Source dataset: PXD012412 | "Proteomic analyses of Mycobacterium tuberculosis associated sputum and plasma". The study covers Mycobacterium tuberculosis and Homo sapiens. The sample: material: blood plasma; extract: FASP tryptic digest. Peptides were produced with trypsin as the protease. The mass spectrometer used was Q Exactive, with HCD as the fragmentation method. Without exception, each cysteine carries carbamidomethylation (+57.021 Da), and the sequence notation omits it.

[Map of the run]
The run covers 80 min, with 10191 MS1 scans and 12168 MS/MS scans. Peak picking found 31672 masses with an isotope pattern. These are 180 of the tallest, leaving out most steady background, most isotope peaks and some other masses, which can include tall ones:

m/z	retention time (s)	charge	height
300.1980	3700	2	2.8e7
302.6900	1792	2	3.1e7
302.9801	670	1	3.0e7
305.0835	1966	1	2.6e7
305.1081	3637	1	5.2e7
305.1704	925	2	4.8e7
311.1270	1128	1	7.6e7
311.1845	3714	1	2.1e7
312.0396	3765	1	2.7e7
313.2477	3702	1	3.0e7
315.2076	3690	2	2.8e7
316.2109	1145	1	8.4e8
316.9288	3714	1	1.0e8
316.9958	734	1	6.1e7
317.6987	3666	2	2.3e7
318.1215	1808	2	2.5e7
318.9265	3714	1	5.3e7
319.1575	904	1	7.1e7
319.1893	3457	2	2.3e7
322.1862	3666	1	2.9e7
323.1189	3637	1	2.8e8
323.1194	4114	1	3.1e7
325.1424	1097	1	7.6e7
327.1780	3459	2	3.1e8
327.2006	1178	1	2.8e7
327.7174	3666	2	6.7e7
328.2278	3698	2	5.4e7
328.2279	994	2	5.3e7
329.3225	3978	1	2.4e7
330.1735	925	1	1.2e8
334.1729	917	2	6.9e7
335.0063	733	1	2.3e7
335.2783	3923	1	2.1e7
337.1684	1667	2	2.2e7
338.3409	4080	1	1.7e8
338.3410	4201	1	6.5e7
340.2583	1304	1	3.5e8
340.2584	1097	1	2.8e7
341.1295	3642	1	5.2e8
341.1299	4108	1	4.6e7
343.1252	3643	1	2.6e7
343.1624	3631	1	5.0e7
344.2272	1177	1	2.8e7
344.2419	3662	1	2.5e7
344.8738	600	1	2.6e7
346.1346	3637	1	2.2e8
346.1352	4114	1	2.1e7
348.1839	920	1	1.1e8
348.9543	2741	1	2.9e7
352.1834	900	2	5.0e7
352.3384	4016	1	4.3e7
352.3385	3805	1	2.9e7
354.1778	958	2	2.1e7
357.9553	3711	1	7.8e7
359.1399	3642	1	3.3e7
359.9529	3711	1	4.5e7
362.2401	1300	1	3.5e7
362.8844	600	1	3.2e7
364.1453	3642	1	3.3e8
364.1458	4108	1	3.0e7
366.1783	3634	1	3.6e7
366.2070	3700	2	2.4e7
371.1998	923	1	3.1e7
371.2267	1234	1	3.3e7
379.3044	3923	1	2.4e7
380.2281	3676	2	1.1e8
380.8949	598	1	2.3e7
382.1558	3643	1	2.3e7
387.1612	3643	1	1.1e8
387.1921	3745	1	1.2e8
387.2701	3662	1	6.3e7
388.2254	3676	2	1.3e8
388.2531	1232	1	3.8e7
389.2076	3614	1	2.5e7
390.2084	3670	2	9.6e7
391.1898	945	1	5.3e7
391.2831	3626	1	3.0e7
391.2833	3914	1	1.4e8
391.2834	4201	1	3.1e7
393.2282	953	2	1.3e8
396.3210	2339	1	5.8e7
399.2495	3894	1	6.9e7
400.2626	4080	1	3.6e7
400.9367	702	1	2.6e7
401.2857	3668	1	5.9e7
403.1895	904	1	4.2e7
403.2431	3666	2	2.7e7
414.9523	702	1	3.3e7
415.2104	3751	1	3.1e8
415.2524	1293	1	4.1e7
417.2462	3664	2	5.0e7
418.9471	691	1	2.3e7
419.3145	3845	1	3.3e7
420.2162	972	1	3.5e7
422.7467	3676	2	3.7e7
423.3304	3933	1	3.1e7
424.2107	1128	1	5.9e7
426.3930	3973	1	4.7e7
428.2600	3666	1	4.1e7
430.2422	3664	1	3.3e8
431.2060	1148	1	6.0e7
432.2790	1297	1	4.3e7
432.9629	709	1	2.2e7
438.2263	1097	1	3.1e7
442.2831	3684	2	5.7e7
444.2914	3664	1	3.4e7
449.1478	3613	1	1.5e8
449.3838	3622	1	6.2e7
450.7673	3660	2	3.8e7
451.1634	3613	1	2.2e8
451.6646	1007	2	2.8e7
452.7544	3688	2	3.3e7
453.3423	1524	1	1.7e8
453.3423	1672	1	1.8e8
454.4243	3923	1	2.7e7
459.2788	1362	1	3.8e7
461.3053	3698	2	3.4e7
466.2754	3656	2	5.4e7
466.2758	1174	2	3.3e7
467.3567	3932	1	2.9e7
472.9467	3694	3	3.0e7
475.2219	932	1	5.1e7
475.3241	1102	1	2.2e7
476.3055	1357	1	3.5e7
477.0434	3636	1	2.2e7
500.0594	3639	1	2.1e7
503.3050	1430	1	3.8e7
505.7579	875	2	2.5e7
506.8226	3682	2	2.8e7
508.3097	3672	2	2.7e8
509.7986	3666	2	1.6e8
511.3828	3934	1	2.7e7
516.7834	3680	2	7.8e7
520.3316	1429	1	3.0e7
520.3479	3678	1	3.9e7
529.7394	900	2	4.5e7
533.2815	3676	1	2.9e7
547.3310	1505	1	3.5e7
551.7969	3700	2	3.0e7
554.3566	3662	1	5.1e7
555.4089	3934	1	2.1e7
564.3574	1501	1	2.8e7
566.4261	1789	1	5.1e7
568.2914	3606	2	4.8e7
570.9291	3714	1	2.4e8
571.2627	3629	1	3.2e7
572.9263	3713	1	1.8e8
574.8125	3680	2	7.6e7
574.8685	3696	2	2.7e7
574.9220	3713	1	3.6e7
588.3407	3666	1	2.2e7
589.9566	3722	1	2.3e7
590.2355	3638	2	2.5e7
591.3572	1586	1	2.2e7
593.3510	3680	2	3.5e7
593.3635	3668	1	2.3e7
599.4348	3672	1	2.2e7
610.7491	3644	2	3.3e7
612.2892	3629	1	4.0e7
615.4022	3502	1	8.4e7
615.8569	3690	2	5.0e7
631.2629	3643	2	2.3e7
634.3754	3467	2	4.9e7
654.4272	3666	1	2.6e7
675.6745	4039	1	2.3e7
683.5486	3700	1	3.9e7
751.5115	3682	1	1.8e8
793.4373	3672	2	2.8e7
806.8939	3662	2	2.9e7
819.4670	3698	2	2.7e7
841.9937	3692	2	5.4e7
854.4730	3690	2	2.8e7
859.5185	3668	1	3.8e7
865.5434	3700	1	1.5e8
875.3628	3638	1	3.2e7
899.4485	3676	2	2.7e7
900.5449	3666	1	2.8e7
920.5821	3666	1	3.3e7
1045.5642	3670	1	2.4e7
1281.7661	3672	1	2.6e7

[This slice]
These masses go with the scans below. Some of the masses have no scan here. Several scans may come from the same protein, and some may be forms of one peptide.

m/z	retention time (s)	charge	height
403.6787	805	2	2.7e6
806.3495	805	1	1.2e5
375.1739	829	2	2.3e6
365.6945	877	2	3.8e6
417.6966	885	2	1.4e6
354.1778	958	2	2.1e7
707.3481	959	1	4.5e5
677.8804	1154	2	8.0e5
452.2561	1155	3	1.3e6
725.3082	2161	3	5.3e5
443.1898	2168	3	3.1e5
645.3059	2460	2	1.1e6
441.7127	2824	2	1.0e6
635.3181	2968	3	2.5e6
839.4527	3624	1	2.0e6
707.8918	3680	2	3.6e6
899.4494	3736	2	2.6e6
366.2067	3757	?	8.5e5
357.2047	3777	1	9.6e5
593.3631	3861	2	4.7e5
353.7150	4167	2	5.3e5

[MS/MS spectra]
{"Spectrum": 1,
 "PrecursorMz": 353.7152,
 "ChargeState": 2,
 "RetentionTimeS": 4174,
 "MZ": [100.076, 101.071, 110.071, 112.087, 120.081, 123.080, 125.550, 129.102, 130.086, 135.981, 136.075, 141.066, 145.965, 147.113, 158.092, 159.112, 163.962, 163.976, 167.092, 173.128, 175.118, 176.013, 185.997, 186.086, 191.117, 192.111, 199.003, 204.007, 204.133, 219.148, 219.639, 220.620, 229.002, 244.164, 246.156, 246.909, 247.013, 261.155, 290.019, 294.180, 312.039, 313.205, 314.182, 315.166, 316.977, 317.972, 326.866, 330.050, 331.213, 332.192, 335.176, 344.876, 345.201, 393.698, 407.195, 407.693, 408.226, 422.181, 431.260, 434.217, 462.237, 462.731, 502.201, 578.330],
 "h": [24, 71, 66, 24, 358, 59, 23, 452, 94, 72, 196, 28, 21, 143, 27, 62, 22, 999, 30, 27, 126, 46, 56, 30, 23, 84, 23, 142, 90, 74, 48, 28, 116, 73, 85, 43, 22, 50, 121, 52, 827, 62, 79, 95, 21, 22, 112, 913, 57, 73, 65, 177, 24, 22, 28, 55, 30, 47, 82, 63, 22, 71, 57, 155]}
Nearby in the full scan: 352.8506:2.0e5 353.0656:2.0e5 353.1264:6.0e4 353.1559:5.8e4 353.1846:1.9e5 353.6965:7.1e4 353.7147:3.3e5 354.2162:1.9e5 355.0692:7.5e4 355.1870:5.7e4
Rank 1: KGGIGFK (fairly high)
Peak identities: 147.113 (y1); 294.180 (y2); 261.155 (y5^2+); 578.330 (y6); 129.102 (y1-H2O); 130.086 (y1-NH3); 345.201 (prec-NH3^2+); 120.081 (imm F)

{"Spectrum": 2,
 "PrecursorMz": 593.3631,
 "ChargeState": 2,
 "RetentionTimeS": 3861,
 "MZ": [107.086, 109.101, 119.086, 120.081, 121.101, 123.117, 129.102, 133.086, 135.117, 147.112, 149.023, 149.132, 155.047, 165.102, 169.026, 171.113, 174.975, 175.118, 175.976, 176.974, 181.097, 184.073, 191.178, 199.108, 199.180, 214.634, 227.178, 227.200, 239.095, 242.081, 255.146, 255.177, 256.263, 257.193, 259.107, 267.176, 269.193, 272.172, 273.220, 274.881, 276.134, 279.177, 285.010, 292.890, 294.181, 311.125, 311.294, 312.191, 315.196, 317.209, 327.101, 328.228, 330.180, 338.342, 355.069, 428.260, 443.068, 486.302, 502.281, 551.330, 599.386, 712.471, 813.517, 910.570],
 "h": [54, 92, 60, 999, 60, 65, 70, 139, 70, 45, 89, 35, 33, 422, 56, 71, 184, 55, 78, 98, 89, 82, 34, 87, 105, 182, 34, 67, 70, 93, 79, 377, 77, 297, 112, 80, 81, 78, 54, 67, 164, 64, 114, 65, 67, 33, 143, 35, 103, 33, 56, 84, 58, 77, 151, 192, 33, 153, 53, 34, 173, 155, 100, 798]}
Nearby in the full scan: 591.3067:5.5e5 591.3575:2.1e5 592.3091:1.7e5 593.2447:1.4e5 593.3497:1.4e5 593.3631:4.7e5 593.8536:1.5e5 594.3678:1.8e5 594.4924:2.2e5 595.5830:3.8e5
Rank 1: not identified

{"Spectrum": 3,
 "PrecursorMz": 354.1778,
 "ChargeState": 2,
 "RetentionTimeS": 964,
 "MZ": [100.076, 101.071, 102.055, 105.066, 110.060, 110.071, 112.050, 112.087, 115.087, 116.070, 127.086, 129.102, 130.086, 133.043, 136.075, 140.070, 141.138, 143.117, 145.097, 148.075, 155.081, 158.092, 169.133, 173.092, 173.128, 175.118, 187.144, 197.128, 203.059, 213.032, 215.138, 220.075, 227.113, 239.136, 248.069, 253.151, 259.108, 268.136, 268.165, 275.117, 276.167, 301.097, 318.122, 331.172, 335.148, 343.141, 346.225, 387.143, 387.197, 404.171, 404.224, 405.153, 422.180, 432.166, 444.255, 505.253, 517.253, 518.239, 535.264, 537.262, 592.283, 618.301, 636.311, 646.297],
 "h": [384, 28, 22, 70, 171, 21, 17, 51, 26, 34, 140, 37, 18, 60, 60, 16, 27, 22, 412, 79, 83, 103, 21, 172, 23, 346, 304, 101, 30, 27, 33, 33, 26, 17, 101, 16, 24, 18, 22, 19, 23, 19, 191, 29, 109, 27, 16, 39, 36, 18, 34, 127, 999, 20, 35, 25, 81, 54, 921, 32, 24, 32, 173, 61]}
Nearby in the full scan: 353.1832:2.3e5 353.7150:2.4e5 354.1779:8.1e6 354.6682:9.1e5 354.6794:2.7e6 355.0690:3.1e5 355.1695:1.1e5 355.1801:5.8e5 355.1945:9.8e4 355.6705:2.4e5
Rank 1: ATMGATR (high)
Peak identities: 175.118 (y1); 276.167 (y2); 404.224 (y4); 535.264 (y5); 268.136 (y5^2+); 636.311 (y6); 173.092 (b2); 158.092 (y1-NH3); 387.197 (y4-NH3); 517.253 (y5-H2O); 518.239 (y5-NH3); 618.301 (y6-H2O); 155.081 (b2-H2O); 343.141 (b4-H2O); 145.097 (a2); 112.087 (imm R-NH3)

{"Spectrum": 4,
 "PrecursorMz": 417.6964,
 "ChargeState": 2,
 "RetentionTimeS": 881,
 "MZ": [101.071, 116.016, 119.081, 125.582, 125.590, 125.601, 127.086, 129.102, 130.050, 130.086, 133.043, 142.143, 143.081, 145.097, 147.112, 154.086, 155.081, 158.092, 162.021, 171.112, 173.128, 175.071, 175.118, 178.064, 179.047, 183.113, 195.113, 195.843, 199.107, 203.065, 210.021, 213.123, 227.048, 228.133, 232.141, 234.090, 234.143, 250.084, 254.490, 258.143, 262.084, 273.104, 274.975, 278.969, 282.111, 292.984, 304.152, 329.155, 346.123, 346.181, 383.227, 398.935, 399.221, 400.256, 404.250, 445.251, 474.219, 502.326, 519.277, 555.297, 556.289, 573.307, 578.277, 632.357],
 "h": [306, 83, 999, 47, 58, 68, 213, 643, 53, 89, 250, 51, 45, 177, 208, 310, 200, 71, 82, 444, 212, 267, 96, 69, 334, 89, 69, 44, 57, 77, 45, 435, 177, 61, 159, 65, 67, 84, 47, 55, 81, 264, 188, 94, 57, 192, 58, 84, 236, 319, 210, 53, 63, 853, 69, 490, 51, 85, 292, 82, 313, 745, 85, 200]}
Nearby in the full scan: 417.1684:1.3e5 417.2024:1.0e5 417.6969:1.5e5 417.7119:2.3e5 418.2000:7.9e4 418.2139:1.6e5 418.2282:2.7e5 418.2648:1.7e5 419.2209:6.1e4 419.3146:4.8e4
Rank 1: TCQVNGR (high)
Peak identities: 175.118 (y1); 232.141 (y2); 346.181 (y3); 445.251 (y4); 573.307 (y5); 262.084 (b2); 158.092 (y1-NH3); 329.155 (y3-NH3); 556.289 (y5-NH3); 234.090 (a2); 101.071 (imm Q); 133.043 (imm C(cam))

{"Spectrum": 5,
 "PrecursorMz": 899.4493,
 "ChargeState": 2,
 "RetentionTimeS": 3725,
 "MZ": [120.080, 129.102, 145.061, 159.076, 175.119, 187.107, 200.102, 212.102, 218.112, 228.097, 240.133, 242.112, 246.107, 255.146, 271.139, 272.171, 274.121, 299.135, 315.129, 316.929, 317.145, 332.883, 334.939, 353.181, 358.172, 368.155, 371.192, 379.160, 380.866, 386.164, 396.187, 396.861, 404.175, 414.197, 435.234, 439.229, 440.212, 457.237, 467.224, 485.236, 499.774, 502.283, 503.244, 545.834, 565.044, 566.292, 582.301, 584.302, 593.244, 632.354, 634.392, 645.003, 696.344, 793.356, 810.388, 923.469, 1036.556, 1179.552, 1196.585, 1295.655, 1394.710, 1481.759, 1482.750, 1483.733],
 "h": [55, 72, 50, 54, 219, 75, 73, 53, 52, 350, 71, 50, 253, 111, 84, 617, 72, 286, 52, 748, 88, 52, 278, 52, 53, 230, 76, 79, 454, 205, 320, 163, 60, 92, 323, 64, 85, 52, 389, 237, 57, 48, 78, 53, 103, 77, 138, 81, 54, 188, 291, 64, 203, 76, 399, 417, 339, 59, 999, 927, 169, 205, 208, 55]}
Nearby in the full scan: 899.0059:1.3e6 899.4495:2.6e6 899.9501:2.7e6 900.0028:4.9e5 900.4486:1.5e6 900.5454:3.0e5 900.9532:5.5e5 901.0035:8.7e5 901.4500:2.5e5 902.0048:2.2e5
Rank 1: SGTASVVCLLNNFYPR (high)
Peak identities: 175.119 (y1); 272.171 (y2); 435.234 (y3); 582.301 (y4); 696.344 (y5); 810.388 (y6); 923.469 (y7); 1036.556 (y8); 1196.585 (y9); 1295.655 (y10); 1394.710 (y11); 1481.759 (y12); 145.061 (b2); 246.107 (b3); 317.145 (b4); 404.175 (b5); 503.244 (b6); 255.146 (y2-NH3); 793.356 (y6-NH3); 1179.552 (y9-NH3); 228.097 (b3-H2O); 299.135 (b4-H2O); 386.164 (b5-H2O); 485.236 (b6-H2O); 584.302 (b7-H2O); 218.112 (a3); 159.076 (int. GT); 187.107 (int. SV); 274.121 (int. CL); 120.080 (imm F); 1482.750 (y12 M+1)

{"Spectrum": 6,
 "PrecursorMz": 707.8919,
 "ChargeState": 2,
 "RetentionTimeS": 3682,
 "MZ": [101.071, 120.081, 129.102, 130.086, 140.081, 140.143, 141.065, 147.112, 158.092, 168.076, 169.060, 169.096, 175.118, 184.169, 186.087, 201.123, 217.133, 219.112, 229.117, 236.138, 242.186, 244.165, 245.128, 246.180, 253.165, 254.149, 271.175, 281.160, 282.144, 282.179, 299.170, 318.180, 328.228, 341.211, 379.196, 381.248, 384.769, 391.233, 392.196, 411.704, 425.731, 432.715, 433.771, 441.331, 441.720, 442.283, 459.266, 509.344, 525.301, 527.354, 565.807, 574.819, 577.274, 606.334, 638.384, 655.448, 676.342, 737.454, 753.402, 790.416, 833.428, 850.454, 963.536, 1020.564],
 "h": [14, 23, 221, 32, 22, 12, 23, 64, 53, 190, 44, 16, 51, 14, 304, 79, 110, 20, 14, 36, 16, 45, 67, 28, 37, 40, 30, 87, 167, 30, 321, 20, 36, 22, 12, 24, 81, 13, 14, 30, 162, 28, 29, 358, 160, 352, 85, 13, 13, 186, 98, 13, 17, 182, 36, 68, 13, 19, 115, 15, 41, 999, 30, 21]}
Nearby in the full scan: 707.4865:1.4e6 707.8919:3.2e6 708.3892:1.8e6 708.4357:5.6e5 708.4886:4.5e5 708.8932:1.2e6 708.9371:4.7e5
Rank 1: no confident match

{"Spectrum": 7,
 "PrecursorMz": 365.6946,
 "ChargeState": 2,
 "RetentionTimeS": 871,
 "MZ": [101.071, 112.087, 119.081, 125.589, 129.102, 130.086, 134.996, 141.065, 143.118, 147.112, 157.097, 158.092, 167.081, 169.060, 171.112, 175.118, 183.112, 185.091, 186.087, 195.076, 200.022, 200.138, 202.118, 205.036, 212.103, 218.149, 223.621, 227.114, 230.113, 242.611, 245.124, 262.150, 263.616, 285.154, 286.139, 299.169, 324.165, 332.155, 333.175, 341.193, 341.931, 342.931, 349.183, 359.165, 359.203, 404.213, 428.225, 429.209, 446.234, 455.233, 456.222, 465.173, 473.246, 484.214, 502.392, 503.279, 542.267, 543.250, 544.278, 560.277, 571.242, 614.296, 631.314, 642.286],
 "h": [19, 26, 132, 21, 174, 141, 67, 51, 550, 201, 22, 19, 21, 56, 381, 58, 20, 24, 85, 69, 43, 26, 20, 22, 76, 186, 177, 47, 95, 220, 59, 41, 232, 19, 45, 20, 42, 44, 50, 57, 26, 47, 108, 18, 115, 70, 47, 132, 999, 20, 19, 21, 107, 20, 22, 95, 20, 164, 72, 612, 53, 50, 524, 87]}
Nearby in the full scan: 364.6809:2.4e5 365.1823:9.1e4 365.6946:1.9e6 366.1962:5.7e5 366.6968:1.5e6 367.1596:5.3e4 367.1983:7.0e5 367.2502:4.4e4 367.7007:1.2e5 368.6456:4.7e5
Rank 1: VANPSRS (high)
Peak identities: 262.150 (y2); 349.183 (y3); 446.234 (y4); 223.621 (y4^2+); 560.277 (y5); 631.314 (y6); 171.112 (b2); 285.154 (b3); 245.124 (y2-NH3); 332.155 (y3-NH3); 428.225 (y4-H2O); 429.209 (y4-NH3); 542.267 (y5-H2O); 543.250 (y5-NH3); 143.118 (a2); 157.097 (int. PS-CO); 158.092 (int. AN-CO); 167.081 (int. PS-H2O); 185.091 (int. PS); 186.087 (int. AN); 212.103 (int. NP); 341.193 (int. PSR); 455.233 (int. NPSR); 112.087 (imm R-NH3)

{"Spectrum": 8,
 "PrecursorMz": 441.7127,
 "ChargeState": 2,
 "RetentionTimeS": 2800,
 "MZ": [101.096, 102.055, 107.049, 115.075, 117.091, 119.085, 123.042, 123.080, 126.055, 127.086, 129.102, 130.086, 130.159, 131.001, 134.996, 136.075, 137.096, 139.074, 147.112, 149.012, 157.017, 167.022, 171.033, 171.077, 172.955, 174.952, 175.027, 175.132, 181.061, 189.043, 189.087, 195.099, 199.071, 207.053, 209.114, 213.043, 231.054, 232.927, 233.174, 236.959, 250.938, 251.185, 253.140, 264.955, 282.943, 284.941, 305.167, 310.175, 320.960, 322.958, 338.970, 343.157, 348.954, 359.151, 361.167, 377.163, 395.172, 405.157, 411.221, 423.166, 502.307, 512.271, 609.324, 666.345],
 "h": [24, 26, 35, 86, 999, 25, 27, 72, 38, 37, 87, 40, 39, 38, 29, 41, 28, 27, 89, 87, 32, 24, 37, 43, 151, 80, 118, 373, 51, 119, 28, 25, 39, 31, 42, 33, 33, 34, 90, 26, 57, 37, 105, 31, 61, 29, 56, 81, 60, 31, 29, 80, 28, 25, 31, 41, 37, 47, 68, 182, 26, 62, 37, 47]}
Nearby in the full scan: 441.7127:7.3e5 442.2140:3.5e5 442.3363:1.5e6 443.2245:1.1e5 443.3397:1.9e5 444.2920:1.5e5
Rank 1: ESGPTTYK (fairly high)
Peak identities: 147.112 (y1); 310.175 (y2); 411.221 (y3); 512.271 (y4); 609.324 (y5); 305.167 (y5^2+); 666.345 (y6); 129.102 (y1-H2O); 130.086 (y1-NH3); 199.071 (b2-H2O); 102.055 (a1); 189.087 (a2); 136.075 (imm Y)

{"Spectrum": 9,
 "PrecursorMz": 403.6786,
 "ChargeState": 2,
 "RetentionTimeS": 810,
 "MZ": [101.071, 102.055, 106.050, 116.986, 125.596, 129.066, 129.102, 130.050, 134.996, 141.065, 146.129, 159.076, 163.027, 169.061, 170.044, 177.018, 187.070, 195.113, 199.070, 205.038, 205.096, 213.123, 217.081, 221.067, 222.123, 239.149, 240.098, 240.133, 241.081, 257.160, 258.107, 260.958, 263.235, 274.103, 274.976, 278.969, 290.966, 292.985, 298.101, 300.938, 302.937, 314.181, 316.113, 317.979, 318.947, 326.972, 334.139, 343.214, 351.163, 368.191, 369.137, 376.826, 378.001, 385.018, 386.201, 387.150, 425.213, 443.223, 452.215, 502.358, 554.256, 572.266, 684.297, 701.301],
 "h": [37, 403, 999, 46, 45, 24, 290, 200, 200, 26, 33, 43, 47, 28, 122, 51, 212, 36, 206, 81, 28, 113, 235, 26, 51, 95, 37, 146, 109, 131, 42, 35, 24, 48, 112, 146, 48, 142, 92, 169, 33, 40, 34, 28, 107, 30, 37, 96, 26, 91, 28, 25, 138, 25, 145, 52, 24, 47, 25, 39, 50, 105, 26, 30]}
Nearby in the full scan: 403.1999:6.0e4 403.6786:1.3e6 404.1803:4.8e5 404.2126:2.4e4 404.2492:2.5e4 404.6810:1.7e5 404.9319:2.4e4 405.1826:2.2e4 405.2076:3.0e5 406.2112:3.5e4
Rank 1: KQEEGES (fairly high)
Peak identities: 106.050 (y1); 257.160 (b2); 386.201 (b3); 572.266 (b5); 701.301 (b6); 351.163 (b6^2+); 217.081 (y2-H2O); 274.103 (y3-H2O); 239.149 (b2-H2O); 240.133 (b2-NH3); 368.191 (b3-H2O); 554.256 (b5-H2O); 298.101 (int. EEG-H2O); 316.113 (int. EEG); 369.137 (int. QEE-H2O); 387.150 (int. QEE); 101.071 (imm Q); 102.055 (imm E)

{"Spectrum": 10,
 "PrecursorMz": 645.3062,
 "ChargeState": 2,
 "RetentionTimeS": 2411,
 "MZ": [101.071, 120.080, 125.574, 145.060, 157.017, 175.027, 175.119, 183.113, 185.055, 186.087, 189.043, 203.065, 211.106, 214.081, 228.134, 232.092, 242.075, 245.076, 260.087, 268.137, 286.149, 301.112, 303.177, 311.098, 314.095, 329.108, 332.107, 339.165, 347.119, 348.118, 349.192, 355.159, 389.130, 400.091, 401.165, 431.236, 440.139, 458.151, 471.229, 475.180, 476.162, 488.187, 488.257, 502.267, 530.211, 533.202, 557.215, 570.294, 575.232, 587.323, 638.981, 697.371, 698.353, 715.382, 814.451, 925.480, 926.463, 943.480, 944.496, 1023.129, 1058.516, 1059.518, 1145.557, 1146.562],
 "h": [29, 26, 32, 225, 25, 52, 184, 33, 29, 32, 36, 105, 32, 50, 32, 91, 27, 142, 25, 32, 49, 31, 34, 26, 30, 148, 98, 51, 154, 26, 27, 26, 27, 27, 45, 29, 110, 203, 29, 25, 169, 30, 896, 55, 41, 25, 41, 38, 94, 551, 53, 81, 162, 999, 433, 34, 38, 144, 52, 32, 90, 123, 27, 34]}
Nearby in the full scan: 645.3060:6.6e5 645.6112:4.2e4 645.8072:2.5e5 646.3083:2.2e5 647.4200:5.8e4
Rank 1: SGSDEVQVGQQR (high)
Peak identities: 175.119 (y1); 303.177 (y2); 431.236 (y3); 488.257 (y4); 587.323 (y5); 715.382 (y6); 814.451 (y7); 1058.516 (y9); 1145.557 (y10); 145.060 (b2); 232.092 (b3); 347.119 (b4); 476.162 (b5); 575.232 (b6); 286.149 (y2-NH3); 471.229 (y4-NH3); 570.294 (y5-NH3); 698.353 (y6-NH3); 925.480 (y8-H2O); 926.463 (y8-NH3); 214.081 (b3-H2O); 329.108 (b4-H2O); 458.151 (b5-H2O); 557.215 (b6-H2O); 185.055 (int. SD-H2O); 186.087 (int. GQ); 203.065 (int. SD); 228.134 (int. VQ); 242.075 (int. GSD-H2O); 245.076 (int. DE); 260.087 (int. GSD); 314.095 (int. SDE-H2O); 332.107 (int. SDE); 389.130 (int. GSDE); 101.071 (imm Q); 1146.562 (y10 M+1)

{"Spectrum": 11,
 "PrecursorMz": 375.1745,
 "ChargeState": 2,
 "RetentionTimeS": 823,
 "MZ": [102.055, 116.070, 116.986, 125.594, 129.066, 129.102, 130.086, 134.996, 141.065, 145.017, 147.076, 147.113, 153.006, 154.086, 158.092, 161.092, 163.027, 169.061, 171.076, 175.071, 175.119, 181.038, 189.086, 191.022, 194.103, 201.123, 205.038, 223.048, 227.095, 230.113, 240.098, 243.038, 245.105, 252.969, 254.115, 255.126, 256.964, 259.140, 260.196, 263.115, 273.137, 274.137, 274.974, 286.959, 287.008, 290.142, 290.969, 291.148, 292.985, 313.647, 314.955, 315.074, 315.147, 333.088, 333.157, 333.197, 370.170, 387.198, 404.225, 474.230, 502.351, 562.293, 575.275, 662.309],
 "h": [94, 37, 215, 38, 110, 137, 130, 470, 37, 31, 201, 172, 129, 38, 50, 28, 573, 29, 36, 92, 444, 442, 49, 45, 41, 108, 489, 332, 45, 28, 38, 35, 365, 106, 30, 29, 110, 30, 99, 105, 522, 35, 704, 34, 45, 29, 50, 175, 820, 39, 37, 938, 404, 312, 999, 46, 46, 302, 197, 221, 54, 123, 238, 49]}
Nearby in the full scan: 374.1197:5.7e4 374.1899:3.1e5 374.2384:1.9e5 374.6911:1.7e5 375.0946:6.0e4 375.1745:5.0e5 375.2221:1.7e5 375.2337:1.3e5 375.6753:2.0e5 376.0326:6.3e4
Rank 1: SSTSPDR (fairly high)
Peak identities: 175.119 (y1); 290.142 (y2); 387.198 (y3); 474.230 (y4); 575.275 (y5); 662.309 (y6); 175.071 (b2); 158.092 (y1-NH3); 370.170 (y3-NH3); 147.076 (a2)

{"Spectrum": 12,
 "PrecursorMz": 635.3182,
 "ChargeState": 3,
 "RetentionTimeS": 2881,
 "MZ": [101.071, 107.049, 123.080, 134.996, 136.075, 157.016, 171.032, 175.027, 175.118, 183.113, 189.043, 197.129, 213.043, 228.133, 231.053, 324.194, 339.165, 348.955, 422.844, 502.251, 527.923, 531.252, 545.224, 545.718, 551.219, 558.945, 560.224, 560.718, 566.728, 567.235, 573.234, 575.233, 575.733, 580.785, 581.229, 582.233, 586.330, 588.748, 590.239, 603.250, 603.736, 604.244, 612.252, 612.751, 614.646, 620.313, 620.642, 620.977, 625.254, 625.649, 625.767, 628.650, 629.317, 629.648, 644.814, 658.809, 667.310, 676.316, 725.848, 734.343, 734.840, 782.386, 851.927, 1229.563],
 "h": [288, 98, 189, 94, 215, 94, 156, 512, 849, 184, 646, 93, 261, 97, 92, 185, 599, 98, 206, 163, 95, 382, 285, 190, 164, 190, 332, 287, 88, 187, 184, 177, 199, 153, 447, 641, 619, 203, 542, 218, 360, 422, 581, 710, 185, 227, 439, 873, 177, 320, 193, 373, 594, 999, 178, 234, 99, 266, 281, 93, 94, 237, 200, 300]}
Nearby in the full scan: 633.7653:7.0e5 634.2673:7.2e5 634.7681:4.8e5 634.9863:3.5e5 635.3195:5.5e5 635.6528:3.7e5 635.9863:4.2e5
Rank 1: RRQSSSSANSQQGSPPTK at M+1 (low)
Peak identities: 586.330 (y6); 644.814 (y13^2+); 531.252 (b10^2+); 629.317 (prec-NH3^3+); 101.071 (imm Q); 629.648 (prec-NH3^3+ M+1)

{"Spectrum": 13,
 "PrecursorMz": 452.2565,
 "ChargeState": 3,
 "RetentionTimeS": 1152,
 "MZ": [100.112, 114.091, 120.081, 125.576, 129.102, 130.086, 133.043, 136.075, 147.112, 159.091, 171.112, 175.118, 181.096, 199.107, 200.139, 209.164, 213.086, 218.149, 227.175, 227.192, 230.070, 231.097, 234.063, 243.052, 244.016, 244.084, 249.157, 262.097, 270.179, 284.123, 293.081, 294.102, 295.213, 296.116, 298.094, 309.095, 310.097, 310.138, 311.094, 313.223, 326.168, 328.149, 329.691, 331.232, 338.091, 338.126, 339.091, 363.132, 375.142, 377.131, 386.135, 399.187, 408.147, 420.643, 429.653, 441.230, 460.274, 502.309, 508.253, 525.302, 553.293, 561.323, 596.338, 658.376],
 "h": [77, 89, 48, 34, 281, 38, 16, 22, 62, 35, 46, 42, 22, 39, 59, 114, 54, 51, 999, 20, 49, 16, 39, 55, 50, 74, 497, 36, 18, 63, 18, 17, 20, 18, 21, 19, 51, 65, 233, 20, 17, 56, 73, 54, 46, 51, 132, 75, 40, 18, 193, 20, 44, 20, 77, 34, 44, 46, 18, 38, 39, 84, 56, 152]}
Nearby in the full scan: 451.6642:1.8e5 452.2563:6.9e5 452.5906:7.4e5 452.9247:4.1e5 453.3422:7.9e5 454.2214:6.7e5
Rank 1: AKLPDATPTELAK (high)
Peak identities: 147.112 (y1); 218.149 (y2); 331.232 (y3); 460.274 (y4); 561.323 (y5); 658.376 (y6); 329.691 (y6^2+); 200.139 (b2); 313.223 (b3); 525.302 (b5); 596.338 (b6); 129.102 (y1-H2O); 130.086 (y1-NH3); 295.213 (b3-H2O)

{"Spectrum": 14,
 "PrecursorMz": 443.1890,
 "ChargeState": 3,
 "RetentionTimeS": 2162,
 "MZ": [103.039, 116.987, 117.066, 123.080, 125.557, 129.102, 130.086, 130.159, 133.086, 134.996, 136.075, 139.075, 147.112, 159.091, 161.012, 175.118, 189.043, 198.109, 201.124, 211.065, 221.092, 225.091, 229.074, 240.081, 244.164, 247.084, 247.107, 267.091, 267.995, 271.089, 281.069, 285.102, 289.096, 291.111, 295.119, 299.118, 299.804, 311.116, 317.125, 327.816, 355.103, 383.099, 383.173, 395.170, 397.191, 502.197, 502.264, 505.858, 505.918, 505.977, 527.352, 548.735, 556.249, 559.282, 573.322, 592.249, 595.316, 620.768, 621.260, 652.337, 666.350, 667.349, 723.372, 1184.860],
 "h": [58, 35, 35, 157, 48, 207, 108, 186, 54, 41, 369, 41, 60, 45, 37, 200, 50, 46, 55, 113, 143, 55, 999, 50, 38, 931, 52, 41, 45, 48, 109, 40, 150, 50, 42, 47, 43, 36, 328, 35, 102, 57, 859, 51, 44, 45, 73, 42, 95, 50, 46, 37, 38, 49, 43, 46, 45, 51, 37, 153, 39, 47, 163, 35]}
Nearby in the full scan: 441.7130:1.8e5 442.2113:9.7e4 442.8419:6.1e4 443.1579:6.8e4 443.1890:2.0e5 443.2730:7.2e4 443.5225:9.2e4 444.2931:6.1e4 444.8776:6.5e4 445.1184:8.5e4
Rank 1: SGSDEVQVGQQR and a calcium ion in place of two protons (+37.947 Da), position not fixed by the fragments (very low)
Peak identities: 175.118 (y1); 548.735 (y9^2+); 592.249 (y10^2+); 395.170 (y10^3+); 620.768 (y11^2+); 117.066 (a2)

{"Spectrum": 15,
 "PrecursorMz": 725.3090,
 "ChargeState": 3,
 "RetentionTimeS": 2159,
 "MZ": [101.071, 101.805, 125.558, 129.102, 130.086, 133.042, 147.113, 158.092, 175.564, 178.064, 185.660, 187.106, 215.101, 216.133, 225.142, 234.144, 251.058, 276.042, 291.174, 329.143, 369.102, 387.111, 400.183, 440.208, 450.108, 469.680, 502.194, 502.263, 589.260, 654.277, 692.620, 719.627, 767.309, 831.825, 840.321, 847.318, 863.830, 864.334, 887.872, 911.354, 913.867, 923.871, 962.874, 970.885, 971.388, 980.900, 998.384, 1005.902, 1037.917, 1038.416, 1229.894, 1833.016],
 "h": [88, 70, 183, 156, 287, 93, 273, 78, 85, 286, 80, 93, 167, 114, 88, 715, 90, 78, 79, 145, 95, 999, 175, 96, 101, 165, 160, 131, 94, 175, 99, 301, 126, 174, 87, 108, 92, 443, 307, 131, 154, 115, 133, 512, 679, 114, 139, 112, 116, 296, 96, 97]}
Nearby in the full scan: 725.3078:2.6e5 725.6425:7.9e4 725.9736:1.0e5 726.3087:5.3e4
Rank 1: VDNALQSGNSQESVTEQDSK with a calcium ion in place of two protons (+37.947 Da); the site is not settled (low)
Peak identities: 147.113 (y1); 234.144 (y2); 387.111 (y3); 767.309 (y14^2+); 887.872 (y16^2+); 1037.917 (y19^2+); 215.101 (b2); 329.143 (b3); 400.183 (b4); 129.102 (y1-H2O); 130.086 (y1-NH3); 216.133 (y2-H2O); 369.102 (y3-H2O); 187.106 (a2); 719.627 (prec-NH3^3+); 101.071 (imm Q)

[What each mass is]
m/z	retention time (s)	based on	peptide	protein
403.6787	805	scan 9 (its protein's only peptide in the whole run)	KQEEGES	ORM1 (or a close relative) (rests on one peptide)
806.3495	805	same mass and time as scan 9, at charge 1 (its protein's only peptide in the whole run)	KQEEGES	ORM1 (or a close relative) (rests on one peptide)
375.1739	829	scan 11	SSTSPDR	A1BG
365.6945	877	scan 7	VANPSRS	SERPIND1
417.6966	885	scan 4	TCQVNGR	CFB
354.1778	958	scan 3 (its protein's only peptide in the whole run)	ATMGATR	RP1L1 (rests on one peptide)
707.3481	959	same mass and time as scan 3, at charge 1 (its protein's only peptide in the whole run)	ATMGATR	RP1L1 (rests on one peptide)
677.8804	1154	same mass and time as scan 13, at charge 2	AKLPDATPTELAK	GC
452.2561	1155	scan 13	AKLPDATPTELAK	GC
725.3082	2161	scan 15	VDNALQSGNSQESVTEQDSK, carrying a calcium ion in place of two protons (+37.947 Da) at an undetermined site (only a guess)	Immunoglobulin kappa light chain (P0DOX7) (or a close relative), if the peptide is right
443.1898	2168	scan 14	SGSDEVQVGQQR + a calcium ion in place of two protons (+37.947 Da) (site open) (only a guess)	C3, if the peptide is right
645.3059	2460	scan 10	SGSDEVQVGQQR	C3
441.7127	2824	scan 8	ESGPTTYK	IGHM (or a close relative)
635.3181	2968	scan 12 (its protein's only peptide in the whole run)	RRQSSSSANSQQGSPPTK at M+1 (only a guess)	DEDD2, if the peptide is right (rests on one peptide)
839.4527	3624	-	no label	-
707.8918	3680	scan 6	no label	-
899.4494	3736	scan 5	SGTASVVCLLNNFYPR	Immunoglobulin kappa light chain (P0DOX7) (or a close relative)
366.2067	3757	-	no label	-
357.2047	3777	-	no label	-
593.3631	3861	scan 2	no label	-
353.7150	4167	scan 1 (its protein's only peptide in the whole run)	KGGIGFK	AATK (rests on one peptide)